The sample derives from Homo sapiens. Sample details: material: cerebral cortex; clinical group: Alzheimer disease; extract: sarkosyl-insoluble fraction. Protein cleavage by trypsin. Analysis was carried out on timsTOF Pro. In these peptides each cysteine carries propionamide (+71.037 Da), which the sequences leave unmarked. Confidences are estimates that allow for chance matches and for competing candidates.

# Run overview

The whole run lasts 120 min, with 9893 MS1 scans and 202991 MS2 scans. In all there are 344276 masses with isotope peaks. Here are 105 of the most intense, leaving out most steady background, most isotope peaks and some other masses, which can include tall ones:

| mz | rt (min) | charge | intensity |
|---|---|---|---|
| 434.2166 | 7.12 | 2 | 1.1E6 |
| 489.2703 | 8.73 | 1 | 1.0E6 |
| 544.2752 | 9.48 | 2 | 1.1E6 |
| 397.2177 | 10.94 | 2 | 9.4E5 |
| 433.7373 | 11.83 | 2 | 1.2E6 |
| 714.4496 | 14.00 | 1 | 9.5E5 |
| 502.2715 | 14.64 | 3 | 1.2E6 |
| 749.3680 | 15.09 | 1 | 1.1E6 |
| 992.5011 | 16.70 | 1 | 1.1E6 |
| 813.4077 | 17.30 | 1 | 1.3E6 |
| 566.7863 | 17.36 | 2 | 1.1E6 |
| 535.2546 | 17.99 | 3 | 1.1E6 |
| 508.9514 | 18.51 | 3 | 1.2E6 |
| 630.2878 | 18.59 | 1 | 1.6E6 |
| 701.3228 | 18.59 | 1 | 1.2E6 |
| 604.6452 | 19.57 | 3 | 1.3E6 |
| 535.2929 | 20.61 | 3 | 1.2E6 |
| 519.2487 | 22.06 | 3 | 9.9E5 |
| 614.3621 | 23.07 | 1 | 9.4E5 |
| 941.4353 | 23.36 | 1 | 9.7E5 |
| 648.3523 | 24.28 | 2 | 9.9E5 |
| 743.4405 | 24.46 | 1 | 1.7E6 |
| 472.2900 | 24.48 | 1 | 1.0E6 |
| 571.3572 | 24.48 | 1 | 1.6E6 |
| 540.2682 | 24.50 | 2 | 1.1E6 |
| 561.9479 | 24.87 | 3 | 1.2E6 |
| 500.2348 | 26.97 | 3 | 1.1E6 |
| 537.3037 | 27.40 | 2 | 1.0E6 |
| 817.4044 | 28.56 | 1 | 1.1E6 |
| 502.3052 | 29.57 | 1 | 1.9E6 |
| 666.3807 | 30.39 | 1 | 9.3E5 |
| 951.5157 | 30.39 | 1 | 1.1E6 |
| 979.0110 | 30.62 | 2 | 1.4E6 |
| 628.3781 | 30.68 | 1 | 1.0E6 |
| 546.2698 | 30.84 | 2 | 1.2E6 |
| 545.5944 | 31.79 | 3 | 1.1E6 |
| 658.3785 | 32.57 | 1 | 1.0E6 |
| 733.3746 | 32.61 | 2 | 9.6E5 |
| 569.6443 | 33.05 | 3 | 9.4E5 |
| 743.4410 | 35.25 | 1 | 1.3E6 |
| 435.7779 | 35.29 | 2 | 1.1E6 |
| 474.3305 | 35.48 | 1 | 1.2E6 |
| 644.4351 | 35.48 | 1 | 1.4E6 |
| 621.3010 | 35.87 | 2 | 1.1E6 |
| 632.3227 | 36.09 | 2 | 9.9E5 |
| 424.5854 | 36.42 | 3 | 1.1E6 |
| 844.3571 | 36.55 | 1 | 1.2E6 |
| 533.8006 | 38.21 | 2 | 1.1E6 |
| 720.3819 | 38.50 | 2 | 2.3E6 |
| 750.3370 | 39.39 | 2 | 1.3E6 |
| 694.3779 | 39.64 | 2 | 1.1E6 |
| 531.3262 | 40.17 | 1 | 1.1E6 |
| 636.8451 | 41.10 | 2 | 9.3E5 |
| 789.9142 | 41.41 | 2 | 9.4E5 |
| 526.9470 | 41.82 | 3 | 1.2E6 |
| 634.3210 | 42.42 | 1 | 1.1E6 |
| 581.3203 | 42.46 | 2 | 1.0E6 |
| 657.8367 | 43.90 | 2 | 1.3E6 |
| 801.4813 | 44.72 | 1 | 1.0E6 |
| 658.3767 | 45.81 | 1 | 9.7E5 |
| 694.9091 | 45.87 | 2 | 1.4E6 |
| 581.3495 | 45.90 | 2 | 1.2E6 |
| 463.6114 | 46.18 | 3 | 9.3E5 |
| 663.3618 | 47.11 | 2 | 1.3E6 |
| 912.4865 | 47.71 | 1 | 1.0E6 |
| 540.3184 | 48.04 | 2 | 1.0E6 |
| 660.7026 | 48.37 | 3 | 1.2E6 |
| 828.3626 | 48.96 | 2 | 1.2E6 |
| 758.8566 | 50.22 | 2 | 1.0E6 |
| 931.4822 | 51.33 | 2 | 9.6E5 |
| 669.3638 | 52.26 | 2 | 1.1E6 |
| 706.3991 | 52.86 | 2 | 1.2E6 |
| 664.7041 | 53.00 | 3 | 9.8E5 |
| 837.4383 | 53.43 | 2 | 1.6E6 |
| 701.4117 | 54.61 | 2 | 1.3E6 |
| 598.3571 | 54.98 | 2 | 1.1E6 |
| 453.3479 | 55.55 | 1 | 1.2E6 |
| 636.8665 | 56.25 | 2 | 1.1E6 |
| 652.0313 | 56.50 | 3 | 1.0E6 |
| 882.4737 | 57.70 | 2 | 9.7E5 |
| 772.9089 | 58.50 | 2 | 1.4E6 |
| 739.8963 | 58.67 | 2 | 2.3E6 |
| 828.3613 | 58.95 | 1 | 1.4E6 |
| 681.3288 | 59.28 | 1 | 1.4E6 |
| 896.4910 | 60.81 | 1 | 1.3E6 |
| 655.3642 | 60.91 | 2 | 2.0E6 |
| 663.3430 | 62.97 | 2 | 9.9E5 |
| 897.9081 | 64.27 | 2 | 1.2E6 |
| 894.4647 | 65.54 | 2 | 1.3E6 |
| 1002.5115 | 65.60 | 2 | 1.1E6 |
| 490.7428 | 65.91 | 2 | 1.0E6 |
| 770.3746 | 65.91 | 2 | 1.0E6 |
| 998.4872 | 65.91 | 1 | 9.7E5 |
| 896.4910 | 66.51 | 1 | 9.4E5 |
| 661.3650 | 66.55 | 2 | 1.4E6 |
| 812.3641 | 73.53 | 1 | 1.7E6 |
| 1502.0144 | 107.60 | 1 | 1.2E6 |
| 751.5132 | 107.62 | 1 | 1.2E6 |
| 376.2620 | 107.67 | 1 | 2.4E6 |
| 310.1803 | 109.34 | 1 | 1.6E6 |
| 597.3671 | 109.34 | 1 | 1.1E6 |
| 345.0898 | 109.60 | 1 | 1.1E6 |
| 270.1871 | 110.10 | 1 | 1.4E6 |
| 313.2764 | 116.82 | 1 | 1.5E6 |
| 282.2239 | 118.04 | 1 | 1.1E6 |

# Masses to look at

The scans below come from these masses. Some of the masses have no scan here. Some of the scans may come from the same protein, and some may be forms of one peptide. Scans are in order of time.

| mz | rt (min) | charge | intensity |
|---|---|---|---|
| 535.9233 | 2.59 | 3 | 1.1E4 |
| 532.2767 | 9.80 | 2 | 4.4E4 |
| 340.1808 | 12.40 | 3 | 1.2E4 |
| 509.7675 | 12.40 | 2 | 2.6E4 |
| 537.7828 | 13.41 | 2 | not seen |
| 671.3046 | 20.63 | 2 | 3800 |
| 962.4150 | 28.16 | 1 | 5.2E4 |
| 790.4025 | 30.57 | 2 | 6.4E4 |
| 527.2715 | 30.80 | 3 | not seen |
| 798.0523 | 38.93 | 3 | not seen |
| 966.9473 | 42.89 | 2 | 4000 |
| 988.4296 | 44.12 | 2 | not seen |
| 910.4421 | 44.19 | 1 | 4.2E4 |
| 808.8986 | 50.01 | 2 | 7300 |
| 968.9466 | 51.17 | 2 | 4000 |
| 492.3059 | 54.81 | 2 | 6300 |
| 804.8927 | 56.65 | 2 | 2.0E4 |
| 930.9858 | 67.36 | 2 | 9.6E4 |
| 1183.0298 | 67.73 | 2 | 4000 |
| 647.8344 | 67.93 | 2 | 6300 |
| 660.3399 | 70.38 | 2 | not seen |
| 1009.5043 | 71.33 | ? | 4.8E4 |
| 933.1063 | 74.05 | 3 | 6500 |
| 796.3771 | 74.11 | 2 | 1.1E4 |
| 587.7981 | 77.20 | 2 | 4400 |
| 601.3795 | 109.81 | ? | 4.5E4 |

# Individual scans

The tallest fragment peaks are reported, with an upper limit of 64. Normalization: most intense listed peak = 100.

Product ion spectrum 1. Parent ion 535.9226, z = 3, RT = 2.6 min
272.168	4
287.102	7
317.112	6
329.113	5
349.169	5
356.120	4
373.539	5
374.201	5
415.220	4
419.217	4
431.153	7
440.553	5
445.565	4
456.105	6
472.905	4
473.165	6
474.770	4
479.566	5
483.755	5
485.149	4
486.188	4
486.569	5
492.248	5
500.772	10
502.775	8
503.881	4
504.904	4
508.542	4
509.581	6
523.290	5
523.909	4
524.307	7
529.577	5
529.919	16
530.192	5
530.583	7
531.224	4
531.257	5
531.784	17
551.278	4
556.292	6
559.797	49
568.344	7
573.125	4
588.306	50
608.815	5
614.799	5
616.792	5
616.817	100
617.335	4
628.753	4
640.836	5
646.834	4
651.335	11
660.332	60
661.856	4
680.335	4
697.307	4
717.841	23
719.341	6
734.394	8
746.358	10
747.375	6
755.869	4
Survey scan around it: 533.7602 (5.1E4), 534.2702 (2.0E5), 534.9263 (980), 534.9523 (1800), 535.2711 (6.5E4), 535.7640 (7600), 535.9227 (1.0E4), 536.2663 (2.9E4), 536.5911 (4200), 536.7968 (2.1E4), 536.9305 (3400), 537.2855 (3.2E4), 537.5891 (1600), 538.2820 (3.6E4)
ID: GGGDSGGGGGGRPNPGPPR
P(correct): 0.99
Source protein: APC membrane recruitment protein 2 (AMER2, Q8N7J2)
Fragment ions: y2 at 272.17, y7 at 734.39, y10²⁺ at 502.78, y12²⁺ at 559.80, y13²⁺ at 588.31, y14²⁺ at 616.82, y15²⁺ at 660.33, y16²⁺ at 717.84, y17²⁺ at 746.36, b4 at 287.10, b6 at 431.15, y12-NH3²⁺ at 551.28, y15-H2O²⁺ at 651.34, b5-H2O at 356.12, precursor-H2O³⁺ at 529.92, internal-GGDS at 317.11

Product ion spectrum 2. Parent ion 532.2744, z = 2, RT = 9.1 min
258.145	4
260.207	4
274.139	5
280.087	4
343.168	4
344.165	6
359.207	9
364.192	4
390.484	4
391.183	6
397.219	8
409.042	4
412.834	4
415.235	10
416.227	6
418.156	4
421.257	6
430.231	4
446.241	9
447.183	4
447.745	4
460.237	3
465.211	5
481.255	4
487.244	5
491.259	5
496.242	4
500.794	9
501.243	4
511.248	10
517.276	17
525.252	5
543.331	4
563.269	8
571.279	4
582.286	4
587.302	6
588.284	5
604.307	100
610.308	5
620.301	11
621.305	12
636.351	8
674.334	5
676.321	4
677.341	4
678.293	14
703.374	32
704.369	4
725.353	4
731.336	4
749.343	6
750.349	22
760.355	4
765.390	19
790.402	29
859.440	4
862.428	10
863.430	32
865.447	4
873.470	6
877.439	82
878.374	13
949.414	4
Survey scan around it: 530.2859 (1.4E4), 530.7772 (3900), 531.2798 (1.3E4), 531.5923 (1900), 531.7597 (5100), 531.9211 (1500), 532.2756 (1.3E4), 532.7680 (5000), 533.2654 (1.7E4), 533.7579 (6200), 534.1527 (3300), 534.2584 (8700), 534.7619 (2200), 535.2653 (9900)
ID: SVSSVSASPSR
P(correct): 0.99
Source protein: Neurofilament heavy polypeptide (NEFH, P12036)
Fragment ions: y3 at 359.21, y4 at 446.24, y5 at 517.28, y6 at 604.31, y7 at 703.37, y8 at 790.40, y9 at 877.44, b3 at 274.14, b5 at 460.24, y9-H2O at 859.44, b4-H2O at 343.17, internal-VSA at 258.15

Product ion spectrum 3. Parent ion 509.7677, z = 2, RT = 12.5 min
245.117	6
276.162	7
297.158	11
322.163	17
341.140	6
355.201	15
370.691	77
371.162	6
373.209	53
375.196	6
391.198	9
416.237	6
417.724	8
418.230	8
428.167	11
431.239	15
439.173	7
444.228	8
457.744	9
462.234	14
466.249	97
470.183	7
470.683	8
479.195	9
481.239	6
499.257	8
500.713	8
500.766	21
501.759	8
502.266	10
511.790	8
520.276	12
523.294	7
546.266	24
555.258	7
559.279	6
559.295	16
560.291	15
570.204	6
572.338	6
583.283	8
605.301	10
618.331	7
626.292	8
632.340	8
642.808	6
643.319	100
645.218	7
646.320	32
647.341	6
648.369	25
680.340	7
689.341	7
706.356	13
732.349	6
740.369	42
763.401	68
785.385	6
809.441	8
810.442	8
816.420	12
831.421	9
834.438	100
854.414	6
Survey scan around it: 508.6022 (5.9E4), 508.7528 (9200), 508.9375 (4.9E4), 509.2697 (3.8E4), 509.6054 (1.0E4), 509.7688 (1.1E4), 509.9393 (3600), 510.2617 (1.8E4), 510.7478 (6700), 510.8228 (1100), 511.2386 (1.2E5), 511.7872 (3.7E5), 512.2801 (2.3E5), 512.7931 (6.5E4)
ID: SPADKFPEK
P(correct): 0.99
Source protein: Neurofilament heavy polypeptide (NEFH, P12036)
Fragment ions: y3 at 373.21, y4 at 520.28, y5 at 648.37, y6 at 763.40, y7 at 834.44, y7²⁺ at 417.72, y8²⁺ at 466.25, b4 at 371.16, b5 at 499.26, b6 at 646.32, y3-H2O at 355.20, y4-H2O at 502.27, y7-H2O at 816.42, y8-NH3²⁺ at 457.74, b5-H2O at 481.24, b8-H2O at 854.41, precursor-H2O²⁺ at 500.77, internal-DKF at 391.20, internal-ADKF at 462.23

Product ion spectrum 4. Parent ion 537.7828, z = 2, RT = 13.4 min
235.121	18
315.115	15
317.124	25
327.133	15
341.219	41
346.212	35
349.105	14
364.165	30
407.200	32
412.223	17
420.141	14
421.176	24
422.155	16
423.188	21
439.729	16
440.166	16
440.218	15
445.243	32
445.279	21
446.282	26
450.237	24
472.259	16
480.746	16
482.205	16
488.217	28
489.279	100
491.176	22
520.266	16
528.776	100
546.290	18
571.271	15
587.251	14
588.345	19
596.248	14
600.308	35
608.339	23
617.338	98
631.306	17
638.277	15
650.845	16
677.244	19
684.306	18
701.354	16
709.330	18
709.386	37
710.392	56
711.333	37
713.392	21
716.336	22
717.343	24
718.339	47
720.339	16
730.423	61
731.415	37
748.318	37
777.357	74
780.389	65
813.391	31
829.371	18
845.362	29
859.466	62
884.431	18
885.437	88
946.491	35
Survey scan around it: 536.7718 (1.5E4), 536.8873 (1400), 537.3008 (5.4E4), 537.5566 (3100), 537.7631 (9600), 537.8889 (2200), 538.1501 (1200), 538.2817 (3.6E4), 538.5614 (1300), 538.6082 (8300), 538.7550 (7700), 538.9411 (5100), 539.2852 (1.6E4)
ID: QSELQSQVR
P(correct): 0.99
Source protein: LIM and SH3 domain protein 1 (LASP1, Q14847)
Fragment ions: y4 at 489.28, y5 at 617.34, y6 at 730.42, y7 at 859.47, y8 at 946.49, y5-NH3 at 600.31, y6-NH3 at 713.39, b3-H2O at 327.13, b4-H2O at 440.22, precursor-H2O²⁺ at 528.78

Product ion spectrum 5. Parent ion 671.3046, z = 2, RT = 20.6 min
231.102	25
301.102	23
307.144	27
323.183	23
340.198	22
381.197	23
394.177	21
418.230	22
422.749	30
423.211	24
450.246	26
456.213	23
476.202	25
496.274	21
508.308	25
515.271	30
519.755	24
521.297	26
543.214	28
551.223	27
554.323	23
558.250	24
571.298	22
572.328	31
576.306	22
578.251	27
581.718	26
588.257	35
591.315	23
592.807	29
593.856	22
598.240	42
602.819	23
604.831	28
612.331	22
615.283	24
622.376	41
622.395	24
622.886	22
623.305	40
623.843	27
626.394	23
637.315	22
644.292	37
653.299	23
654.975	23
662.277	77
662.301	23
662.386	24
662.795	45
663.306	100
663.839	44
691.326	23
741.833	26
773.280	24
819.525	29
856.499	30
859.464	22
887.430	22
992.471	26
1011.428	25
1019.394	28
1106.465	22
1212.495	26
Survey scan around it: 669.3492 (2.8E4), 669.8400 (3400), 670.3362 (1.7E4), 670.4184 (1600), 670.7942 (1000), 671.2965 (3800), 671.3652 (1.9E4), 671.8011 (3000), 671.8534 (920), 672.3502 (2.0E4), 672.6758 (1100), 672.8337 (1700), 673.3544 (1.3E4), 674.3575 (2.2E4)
ID: HVWPEDCEQK
P(correct): 0.90
Source protein: Threonine synthase-like 1 (THNSL1, Q8IYQ7)
Fragment ions: y4 at 578.25, b3 at 423.21, b9²⁺ at 598.24, precursor-H2O²⁺ at 662.30, precursor-NH3²⁺ at 662.80

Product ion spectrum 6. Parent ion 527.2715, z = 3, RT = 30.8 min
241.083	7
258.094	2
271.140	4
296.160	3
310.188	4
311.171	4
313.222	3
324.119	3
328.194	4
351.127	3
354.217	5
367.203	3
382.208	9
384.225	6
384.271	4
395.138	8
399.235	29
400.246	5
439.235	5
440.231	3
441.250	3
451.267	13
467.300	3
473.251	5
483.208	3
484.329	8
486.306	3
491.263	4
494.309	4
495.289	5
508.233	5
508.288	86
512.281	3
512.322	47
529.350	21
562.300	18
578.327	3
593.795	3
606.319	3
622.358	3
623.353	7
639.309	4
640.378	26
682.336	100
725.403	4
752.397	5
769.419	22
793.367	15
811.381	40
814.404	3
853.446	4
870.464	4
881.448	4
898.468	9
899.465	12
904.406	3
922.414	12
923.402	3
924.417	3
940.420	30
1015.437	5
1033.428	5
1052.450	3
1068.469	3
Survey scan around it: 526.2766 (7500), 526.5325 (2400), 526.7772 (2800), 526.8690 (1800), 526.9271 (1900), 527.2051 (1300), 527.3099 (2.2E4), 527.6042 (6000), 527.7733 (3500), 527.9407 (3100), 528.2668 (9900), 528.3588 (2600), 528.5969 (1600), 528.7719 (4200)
ID: KAQALQEECGYLR
P(correct): 0.99
Source protein: Neurofilament heavy polypeptide (NEFH, P12036)
Fragment ions: y3 at 451.27, y4 at 508.29, y5 at 682.34, y6 at 811.38, y7 at 940.42, y8 at 1068.47, b3 at 328.19, b4 at 399.24, b5 at 512.32, b6 at 640.38, b7 at 769.42, b8 at 898.47, y4-NH3 at 491.26, y6-H2O at 793.37, y7-H2O at 922.41, y7-NH3 at 923.40, b3-H2O at 310.19, b3-NH3 at 311.17, b4-NH3 at 382.21, b5-H2O at 494.31, b5-NH3 at 495.29, b6-NH3 at 623.35, b7-NH3 at 752.40, b8-NH3 at 881.45, a8 at 870.46, internal-AQA at 271.14, internal-AQAL at 384.23, internal-CGY at 395.14

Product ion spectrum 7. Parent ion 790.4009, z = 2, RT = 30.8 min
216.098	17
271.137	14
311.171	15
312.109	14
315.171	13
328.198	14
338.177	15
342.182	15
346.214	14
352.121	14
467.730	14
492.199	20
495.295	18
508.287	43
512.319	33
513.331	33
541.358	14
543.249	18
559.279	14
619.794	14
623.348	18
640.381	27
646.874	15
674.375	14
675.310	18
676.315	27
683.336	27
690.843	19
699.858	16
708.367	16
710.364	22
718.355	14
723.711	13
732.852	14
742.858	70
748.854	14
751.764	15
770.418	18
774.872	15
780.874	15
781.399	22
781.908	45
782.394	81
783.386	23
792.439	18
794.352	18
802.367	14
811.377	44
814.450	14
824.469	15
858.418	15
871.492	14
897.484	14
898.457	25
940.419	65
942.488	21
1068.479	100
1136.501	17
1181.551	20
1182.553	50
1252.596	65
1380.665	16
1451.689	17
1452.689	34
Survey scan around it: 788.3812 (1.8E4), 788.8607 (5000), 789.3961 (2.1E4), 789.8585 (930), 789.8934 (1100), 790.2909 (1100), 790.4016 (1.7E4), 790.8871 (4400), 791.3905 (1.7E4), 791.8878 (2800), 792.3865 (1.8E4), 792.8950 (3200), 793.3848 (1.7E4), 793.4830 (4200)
The same neutral mass as scan 6, at another charge and at about the same time. Shared peaks include that scan's b3, b5, b6, b8, y4, y6, y7 and y8.
ID: KAQALQEECGYLR
P(correct): 0.99
Source protein: Neurofilament heavy polypeptide (NEFH, P12036)
Fragment ions: y4 at 508.29, y6 at 811.38, y7 at 940.42, y8 at 1068.48, y9 at 1181.55, y10 at 1252.60, y11 at 1380.67, y12 at 1451.69, b3 at 328.20, b5 at 512.32, b6 at 640.38, b8 at 898.46, y6-NH3 at 794.35, b3-NH3 at 311.17, b5-NH3 at 495.30, b6-NH3 at 623.35, precursor-H2O²⁺ at 781.40

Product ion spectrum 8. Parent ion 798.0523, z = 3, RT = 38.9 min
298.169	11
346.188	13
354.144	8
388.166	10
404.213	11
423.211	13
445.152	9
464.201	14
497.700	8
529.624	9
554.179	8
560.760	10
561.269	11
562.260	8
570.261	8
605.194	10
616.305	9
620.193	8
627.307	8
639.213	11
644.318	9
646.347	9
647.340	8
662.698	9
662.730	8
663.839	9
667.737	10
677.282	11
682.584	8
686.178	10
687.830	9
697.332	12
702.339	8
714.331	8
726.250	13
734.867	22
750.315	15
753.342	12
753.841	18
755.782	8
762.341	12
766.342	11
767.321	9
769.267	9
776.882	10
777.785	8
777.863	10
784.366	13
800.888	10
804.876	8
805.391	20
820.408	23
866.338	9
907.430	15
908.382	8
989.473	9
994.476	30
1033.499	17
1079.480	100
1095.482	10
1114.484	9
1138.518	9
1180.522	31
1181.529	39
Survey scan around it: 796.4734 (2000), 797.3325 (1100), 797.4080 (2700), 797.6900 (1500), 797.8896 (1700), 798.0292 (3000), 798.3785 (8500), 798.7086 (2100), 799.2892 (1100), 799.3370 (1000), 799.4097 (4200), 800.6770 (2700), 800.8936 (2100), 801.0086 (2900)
ID: SQNSPQAAPTSSLESSSSIEQEK
P(correct): 0.90
Source protein: Myotubularin-related protein 13 (SBF2, Q86WG5)
Fragment ions: y3 at 404.21, y5 at 646.35, y7 at 820.41, y8 at 907.43, y9 at 994.48, y10²⁺ at 562.26, y15²⁺ at 804.88, b8 at 784.37, y13-NH3²⁺ at 697.33, b8-H2O at 766.34, b8-NH3 at 767.32, b12-H2O at 1138.52

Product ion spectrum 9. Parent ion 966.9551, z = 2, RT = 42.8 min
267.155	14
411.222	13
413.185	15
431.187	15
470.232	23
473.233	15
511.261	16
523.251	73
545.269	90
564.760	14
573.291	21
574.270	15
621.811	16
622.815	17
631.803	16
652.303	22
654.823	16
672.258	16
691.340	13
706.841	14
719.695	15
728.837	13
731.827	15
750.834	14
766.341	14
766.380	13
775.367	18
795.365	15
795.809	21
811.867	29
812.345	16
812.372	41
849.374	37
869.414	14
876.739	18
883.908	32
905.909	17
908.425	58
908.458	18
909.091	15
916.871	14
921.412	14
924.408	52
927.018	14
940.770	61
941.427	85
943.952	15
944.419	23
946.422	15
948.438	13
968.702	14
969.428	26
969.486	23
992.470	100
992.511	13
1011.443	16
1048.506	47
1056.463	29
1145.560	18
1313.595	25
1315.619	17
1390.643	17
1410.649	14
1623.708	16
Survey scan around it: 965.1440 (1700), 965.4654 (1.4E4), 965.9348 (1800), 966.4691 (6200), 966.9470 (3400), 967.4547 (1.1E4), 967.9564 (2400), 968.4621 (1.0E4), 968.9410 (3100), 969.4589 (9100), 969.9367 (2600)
ID: APAAPDPASVDPPSDPSADR
P(correct): 0.90
Source protein: APC membrane recruitment protein 2 (AMER2, Q8N7J2)
Fragment ions: y5 at 545.27, y9 at 941.43, y10 at 1056.46, y13 at 1313.60, y14 at 1410.65, y16²⁺ at 811.87, b6 at 523.25, b8 at 691.34, b11 at 992.47, y4-NH3 at 431.19, y9-NH3 at 924.41, y16²⁺+i at 812.37

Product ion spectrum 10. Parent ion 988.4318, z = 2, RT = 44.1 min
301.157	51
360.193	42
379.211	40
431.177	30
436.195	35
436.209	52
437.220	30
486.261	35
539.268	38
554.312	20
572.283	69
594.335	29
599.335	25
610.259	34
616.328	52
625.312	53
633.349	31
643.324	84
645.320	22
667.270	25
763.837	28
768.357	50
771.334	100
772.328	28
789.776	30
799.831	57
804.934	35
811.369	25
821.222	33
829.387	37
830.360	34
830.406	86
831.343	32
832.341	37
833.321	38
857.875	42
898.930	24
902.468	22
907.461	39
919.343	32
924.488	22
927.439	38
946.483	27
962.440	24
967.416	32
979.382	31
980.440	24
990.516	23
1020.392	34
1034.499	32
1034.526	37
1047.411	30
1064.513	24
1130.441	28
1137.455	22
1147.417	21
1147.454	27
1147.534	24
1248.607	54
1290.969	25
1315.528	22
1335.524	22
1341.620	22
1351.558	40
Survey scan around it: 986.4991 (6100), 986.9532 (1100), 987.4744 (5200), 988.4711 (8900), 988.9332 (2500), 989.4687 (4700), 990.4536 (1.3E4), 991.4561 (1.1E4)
ID: YTIGHAWTTDYGCSDSK
P(correct): 0.99
Source protein: Prolyl endopeptidase (PREP, P48147)
Fragment ions: y4 at 436.21, y5 at 610.26, y6 at 667.27, y10 at 1147.45, y13²⁺ at 771.33, y14²⁺ at 799.83, b5 at 572.28, b6 at 643.32, b7 at 829.39, y10-NH3 at 1130.44, y11-H2O at 1315.53, b3-H2O at 360.19, b6-H2O at 625.31, internal-IGHA at 379.21

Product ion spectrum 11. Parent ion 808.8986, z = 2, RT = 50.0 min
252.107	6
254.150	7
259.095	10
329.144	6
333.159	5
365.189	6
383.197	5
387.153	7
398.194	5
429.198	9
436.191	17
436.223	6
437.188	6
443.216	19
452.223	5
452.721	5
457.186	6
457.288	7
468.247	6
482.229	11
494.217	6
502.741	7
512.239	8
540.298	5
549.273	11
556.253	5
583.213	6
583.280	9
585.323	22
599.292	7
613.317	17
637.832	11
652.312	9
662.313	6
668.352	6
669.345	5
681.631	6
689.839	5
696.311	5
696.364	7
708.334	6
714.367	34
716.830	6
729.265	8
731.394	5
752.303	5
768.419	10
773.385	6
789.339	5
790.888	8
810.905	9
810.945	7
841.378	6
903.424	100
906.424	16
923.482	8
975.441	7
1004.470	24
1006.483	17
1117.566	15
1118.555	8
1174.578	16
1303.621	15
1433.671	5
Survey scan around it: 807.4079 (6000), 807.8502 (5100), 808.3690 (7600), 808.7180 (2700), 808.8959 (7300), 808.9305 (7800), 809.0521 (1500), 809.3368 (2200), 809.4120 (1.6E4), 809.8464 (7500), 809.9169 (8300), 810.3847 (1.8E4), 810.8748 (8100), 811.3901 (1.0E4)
ID: ALEEGLTPQEICDK
P(correct): 0.99
Source protein: Methionine--tRNA ligase, cytoplasmic (MARS1, P56192)
Fragment ions: y3 at 436.19, y4 at 549.27, y7 at 903.42, y7²⁺ at 452.22, y8 at 1004.47, y8²⁺ at 502.74, y9 at 1117.57, y10 at 1174.58, y11 at 1303.62, y11²⁺ at 652.31, y12²⁺ at 716.83, y13²⁺ at 773.39, b4 at 443.22, b6 at 613.32, b7 at 714.37, y6-NH3 at 789.34, y8-NH3²⁺ at 494.22, y12-NH3²⁺ at 708.33, b5-H2O at 482.23, b7-H2O at 696.36, a6 at 585.32, internal-LEEG at 429.20, internal-PQEI at 468.25, y7²⁺+i at 452.72

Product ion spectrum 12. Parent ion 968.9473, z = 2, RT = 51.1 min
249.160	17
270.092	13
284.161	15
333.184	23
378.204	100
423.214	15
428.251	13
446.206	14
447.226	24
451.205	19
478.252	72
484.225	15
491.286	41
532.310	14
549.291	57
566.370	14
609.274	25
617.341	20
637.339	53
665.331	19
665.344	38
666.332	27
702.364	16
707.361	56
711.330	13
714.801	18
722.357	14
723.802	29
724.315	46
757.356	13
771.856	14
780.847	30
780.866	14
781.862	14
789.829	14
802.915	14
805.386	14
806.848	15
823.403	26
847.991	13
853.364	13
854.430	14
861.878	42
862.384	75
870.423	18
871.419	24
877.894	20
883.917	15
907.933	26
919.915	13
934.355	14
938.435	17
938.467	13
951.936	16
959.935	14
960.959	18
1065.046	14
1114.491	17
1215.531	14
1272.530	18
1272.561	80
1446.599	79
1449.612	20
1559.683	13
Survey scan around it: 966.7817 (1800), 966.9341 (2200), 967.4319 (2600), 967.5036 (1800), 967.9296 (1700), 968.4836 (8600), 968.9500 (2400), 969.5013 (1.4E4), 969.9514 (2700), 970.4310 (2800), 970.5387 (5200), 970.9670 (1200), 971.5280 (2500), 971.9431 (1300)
ID: TLYLCGTDEYGTATETK
P(correct): 0.99
Source protein: Methionine--tRNA ligase, cytoplasmic (MARS1, P56192)
Fragment ions: y4 at 478.25, y5 at 549.29, y7 at 707.36, y8 at 870.42, y10 at 1114.49, y11 at 1215.53, y12 at 1272.56, y13 at 1446.60, y13²⁺ at 723.80, y14 at 1559.68, y15²⁺ at 861.88, b3 at 378.20, b4 at 491.29, b5 at 665.33, b6 at 722.36, b7 at 823.40, b8 at 938.44, y13-H2O²⁺ at 714.80, y15-NH3²⁺ at 853.36, b7-H2O at 805.39, a5 at 637.34, precursor-H2O²⁺ at 959.94, internal-LCGT at 446.21, internal-YLC at 451.21, y15²⁺+i at 862.38

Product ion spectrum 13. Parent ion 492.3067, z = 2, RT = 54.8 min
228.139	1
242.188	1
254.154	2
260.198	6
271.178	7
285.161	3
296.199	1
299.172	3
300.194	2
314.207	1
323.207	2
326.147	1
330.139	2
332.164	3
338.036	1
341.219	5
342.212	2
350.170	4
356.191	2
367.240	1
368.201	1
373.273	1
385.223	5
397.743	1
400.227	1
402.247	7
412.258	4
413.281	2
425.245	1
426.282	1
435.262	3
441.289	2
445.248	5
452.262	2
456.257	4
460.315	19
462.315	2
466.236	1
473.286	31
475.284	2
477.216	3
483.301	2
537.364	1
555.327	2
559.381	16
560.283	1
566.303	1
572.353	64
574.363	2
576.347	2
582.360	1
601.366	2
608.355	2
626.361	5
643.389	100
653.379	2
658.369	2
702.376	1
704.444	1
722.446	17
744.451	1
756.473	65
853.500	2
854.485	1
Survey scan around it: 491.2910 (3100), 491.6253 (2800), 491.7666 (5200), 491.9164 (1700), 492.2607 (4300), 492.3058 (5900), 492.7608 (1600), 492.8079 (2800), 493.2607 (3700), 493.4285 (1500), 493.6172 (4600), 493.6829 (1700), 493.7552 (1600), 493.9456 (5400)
ID: GGILAVANIR
P(correct): 0.99
Source protein: Prolyl endopeptidase (PREP, P48147)
Fragment ions: y3 at 402.25, y4 at 473.29, y5 at 572.35, y6 at 643.39, y7 at 756.47, b4 at 341.22, b5 at 412.26, b7 at 582.36, y2-NH3 at 271.18, y3-NH3 at 385.22, y4-NH3 at 456.26, y5-NH3 at 555.33, y6-NH3 at 626.36, b4-H2O at 323.21, precursor-H2O²⁺ at 483.30, internal-ANI at 299.17, internal-AVAN at 356.19

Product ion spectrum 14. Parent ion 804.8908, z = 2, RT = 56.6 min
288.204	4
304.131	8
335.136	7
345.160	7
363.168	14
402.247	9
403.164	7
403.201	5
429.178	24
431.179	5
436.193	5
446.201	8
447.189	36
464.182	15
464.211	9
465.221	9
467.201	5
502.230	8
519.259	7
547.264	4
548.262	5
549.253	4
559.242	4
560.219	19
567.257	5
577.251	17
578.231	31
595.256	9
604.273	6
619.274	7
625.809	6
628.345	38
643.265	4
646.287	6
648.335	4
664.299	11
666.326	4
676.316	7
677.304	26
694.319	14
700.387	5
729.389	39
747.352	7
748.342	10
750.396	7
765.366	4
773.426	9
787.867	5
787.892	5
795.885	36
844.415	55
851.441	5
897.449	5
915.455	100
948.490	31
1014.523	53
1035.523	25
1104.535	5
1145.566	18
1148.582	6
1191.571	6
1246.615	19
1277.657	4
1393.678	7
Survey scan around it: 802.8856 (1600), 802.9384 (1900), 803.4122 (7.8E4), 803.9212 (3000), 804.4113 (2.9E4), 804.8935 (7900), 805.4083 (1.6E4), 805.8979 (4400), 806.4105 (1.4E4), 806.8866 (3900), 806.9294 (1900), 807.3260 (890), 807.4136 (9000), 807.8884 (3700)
ID: QSFTMVADTPENLR
P(correct): 0.99
Source protein: LIM and SH3 domain protein 1 (LASP1, Q14847)
Fragment ions: y2 at 288.20, y3 at 402.25, y5 at 628.35, y6 at 729.39, y7 at 844.42, y8 at 915.46, y9 at 1014.52, y10 at 1145.57, y11 at 1246.62, y12 at 1393.68, b3 at 363.17, b4 at 464.21, b5 at 595.26, b6 at 694.32, b7 at 765.37, y8-H2O at 897.45, b3-H2O at 345.16, b4-H2O at 446.20, b4-NH3 at 447.19, b5-H2O at 577.25, b5-NH3 at 578.23, b6-H2O at 676.32, b6-NH3 at 677.30, b7-H2O at 747.35, b7-NH3 at 748.34, a5 at 567.26, a6 at 666.33, precursor-H2O²⁺ at 795.89, internal-TMVA at 403.20

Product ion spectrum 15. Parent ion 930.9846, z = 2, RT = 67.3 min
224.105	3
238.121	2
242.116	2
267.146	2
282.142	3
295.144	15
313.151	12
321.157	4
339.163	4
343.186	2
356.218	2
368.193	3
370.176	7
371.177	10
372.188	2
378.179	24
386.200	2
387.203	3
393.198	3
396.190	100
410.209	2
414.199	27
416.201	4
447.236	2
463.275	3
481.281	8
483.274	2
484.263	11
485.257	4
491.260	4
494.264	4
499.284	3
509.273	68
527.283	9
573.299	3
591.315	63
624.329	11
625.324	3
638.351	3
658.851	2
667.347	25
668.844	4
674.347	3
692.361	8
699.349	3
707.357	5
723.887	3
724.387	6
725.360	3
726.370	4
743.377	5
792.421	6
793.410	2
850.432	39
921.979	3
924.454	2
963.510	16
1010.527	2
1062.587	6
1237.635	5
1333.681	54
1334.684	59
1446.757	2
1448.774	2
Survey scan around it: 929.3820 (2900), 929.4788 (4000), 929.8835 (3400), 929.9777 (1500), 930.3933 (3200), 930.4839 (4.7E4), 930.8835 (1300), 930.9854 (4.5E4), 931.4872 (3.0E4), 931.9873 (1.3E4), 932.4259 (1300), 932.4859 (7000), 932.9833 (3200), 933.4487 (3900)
ID: no confident match

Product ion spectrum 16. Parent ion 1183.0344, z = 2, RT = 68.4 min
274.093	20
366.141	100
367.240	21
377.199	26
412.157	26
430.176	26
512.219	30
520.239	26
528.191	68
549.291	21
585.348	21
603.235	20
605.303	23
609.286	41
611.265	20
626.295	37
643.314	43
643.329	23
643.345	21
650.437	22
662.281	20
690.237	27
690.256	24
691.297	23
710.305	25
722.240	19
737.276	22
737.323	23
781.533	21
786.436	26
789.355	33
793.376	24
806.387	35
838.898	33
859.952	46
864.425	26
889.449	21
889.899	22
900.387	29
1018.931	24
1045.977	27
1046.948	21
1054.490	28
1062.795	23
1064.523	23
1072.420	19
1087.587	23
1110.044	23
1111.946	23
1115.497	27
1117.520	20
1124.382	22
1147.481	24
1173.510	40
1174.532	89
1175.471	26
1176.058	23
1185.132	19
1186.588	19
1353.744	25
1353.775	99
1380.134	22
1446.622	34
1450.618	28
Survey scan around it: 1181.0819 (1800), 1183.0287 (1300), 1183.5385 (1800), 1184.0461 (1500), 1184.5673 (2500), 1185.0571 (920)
Relative to scan 12, the neutral mass is about 428.17 Da heavier. The peaks in common include that scan's y5 and y13. Shifted by that mass: that scan's b3 to 806.39 (b6 here).
ID: QWNTLYLCGTDEYGTATETK
P(correct): 0.90
Source protein: Methionine--tRNA ligase, cytoplasmic (MARS1, P56192)
Fragment ions: y3 at 377.20, y5 at 549.29, y13 at 1446.62, b5 at 643.31, b6 at 806.39, b3-NH3 at 412.16, b4-H2O at 512.22, b5-NH3 at 626.30, b6-NH3 at 789.36, precursor-NH3²⁺ at 1174.53

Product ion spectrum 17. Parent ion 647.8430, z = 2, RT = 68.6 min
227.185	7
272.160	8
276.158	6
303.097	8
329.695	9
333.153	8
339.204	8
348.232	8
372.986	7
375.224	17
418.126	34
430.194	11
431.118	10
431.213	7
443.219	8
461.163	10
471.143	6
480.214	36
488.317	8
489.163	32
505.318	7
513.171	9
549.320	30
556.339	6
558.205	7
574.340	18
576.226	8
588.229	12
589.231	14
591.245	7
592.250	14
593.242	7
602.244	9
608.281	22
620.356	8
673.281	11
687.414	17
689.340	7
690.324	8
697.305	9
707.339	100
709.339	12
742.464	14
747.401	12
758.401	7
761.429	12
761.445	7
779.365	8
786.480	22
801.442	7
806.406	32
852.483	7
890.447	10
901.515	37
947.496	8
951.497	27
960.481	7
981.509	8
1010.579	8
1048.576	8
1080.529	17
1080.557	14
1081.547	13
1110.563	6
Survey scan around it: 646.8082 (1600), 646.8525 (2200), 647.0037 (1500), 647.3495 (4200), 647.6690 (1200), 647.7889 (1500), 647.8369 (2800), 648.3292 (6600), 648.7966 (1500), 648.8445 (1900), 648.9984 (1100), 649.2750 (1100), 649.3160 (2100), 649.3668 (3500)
ID: TLEGFQMLVEK
P(correct): 0.90
Source protein: Myotubularin-related protein 13 (SBF2, Q86WG5)
Fragment ions: y2 at 276.16, y3 at 375.22, y4 at 488.32, y6 at 747.40, y8 at 951.50, y9 at 1080.53

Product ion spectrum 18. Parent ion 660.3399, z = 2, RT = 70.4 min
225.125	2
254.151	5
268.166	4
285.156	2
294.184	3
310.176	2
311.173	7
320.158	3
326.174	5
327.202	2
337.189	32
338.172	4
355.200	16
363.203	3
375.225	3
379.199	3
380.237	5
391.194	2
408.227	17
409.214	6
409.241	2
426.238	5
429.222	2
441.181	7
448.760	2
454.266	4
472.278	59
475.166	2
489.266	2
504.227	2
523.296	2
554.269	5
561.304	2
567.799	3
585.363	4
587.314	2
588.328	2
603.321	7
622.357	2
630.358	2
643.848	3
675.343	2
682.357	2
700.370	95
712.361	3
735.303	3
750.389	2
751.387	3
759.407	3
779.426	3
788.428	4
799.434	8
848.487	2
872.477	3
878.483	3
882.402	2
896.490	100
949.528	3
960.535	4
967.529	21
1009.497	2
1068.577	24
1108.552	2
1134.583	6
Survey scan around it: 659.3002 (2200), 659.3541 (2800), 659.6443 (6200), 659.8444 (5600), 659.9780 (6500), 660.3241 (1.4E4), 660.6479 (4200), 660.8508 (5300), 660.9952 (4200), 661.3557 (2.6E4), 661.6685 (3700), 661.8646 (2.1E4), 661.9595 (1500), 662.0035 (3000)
ID: NACDLFIPLDK
P(correct): 0.99
Source protein: Peroxisomal membrane protein 11B (PEX11B, O96011)
Fragment ions: y3 at 375.23, y4 at 472.28, y5 at 585.36, y8 at 960.54, y9 at 1134.58, y9²⁺ at 567.80, y10²⁺ at 603.32, b4 at 475.17, b6 at 735.30, y4-H2O at 454.27

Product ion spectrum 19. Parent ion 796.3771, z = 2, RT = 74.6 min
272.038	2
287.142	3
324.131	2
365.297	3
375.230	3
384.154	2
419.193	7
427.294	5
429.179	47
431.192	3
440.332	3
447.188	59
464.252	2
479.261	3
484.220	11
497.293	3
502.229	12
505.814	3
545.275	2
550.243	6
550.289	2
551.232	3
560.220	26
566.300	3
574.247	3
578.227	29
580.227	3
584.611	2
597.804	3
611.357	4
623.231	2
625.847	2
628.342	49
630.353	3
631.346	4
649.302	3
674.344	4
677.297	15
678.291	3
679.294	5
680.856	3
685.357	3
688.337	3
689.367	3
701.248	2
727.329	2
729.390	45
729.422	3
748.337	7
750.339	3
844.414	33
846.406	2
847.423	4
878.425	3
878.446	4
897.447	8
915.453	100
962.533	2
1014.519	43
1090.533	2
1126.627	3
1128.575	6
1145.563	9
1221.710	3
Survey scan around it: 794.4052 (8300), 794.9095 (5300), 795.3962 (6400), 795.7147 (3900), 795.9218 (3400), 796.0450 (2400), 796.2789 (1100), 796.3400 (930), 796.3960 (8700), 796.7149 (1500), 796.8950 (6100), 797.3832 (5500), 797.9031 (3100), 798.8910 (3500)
Compared with scan 14, the neutral mass is about 17.03 Da lighter. Recurring here: that scan's y5, y6, y7, y8, y9 and y10. Moved by the same mass: scan 14's b4 to 447.19, b5 to 578.23, b6 to 677.30, b7 to 748.34.
ID: [-17.0265]-QSFTMVADTPENLR
P(correct): 0.90
Source protein: LIM and SH3 domain protein 1 (LASP1, Q14847)
Fragment ions: y5 at 628.34, y6 at 729.39, y7 at 844.41, y8 at 915.45, y9 at 1014.52, y10 at 1145.56, b4 at 447.19, b5 at 578.23, b6 at 677.30, b7 at 748.34, y8-H2O at 897.45, y12-H2O²⁺ at 688.34, b4-H2O at 429.18, b5-H2O at 560.22, a4 at 419.19, a6 at 649.30

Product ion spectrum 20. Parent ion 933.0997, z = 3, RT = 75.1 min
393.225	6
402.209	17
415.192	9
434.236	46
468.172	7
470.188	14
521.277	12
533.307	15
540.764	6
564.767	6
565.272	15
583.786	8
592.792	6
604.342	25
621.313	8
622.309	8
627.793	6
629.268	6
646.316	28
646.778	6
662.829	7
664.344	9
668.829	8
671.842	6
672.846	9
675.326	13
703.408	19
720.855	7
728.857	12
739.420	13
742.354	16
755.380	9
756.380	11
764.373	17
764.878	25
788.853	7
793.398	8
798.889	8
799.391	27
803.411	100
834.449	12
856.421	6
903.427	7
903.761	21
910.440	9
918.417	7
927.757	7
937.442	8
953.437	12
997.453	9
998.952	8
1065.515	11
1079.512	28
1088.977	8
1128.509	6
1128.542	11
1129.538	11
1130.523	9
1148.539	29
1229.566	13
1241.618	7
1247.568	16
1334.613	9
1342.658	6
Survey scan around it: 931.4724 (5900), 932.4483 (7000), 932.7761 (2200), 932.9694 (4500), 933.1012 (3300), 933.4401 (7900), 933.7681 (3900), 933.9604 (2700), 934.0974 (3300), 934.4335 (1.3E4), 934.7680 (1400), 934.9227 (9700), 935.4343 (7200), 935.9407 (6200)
ID: GAGAASSTDSLDTLSN[+0.9840]GPEGCMVAVATSR
P(correct): 0.65
Also possible: GAGAASSTDSLDTLSNGPEGCMVAVATSR as its M+1 isotope (0.20)
Either deamidation, or the instrument picked a heavier isotope.
Source protein: Neurofilament heavy polypeptide (NEFH, P12036)
Fragment ions under the best match: y4 at 434.24, y5 at 533.31, y6 at 604.34, y7 at 703.41, y8 at 834.45, y10 at 1065.52, y12²⁺ at 646.32, y22²⁺ at 1148.54, b6 at 415.19, b11 at 918.42, b14 at 1247.57, b15 at 1334.61, y21-H2O²⁺ at 1088.98, b14-H2O at 1229.57

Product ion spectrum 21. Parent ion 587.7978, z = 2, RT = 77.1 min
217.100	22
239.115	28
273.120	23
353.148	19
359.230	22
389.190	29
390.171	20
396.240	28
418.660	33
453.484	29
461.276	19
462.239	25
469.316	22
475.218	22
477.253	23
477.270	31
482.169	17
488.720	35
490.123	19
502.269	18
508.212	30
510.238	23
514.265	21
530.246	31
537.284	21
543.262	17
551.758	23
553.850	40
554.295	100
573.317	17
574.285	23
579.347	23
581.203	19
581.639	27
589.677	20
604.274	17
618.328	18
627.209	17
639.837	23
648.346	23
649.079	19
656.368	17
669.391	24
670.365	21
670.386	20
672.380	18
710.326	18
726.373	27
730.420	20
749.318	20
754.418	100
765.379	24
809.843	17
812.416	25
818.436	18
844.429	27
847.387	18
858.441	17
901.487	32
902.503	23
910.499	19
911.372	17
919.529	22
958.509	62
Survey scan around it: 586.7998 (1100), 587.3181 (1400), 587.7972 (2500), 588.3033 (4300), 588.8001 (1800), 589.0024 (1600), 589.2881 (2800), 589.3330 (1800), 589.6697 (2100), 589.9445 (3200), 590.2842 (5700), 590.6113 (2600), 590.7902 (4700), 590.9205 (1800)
ID: DTGFSLPFYK
P(correct): 0.99
Source protein: E3 ubiquitin-protein ligase Itchy homolog (ITCH, Q96J02) (or a close relative)
Fragment ions: y6 at 754.42, y7 at 901.49, y8 at 958.51, b5 at 508.21

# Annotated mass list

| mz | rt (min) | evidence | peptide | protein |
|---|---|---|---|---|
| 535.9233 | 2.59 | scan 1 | GGGDSGGGGGGRPNPGPPR | AMER2 |
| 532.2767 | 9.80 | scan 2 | SVSSVSASPSR | NEFH |
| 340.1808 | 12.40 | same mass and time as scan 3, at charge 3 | SPADKFPEK | NEFH |
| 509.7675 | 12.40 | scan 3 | SPADKFPEK | NEFH |
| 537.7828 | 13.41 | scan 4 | QSELQSQVR | LASP1 |
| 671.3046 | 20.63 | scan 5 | HVWPEDCEQK | THNSL1 |
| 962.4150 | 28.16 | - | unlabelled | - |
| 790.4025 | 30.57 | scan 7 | KAQALQEECGYLR | NEFH |
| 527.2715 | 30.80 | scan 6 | KAQALQEECGYLR | NEFH |
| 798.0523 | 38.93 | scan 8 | SQNSPQAAPTSSLESSSSIEQEK | SBF2 |
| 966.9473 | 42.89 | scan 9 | APAAPDPASVDPPSDPSADR | AMER2 |
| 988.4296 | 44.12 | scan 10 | YTIGHAWTTDYGCSDSK | PREP |
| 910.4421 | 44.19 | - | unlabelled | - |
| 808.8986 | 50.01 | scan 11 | ALEEGLTPQEICDK | MARS1 |
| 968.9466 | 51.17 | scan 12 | TLYLCGTDEYGTATETK | MARS1 |
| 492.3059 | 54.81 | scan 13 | GGILAVANIR | PREP |
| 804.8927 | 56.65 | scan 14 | QSFTMVADTPENLR | LASP1 |
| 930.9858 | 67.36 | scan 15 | unlabelled | - |
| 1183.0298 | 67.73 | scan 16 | QWNTLYLCGTDEYGTATETK | MARS1 |
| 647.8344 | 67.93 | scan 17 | TLEGFQMLVEK | SBF2 |
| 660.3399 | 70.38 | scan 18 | NACDLFIPLDK | PEX11B |
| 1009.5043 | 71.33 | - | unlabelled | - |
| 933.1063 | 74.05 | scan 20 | GAGAASSTDSLDTLSN[+0.9840]GPEGCMVAVATSR (uncertain) | NEFH |
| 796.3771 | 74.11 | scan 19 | [-17.0265]-QSFTMVADTPENLR | LASP1 |
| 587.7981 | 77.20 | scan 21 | DTGFSLPFYK | ITCH (or a close relative) |
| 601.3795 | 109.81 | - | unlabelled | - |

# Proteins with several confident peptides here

- Scans 1 and 9: 2 peptides of APC membrane recruitment protein 2 (AMER2, Q8N7J2). These scans cover residues 125-143 and 342-361 of its 671 residues.
- Scans 2, 3, 6, 7 and 20: 4 peptides of Neurofilament heavy polypeptide (NEFH, P12036). These scans cover residues 54-64, 67-95, 219-231 and 776-784 of its 1020 residues.
- Scans 4, 14 and 19: 2 peptides of LIM and SH3 domain protein 1 (LASP1, Q14847). These scans cover residues 60-73 and 77-85 of its 261 residues.
- Scans 8 and 17: 2 peptides of Myotubularin-related protein 13 (SBF2, Q86WG5). These scans cover residues 1211-1233 and 1434-1444 of its 1849 residues.
- Scans 10 and 13: 2 peptides of Prolyl endopeptidase (PREP, P48147). These scans cover residues 496-505 and 589-605 of its 710 residues.
- Scans 11, 12 and 16: 3 peptides of Methionine--tRNA ligase, cytoplasmic (MARS1, P56192). These scans cover residues 302-335 of its 900 residues.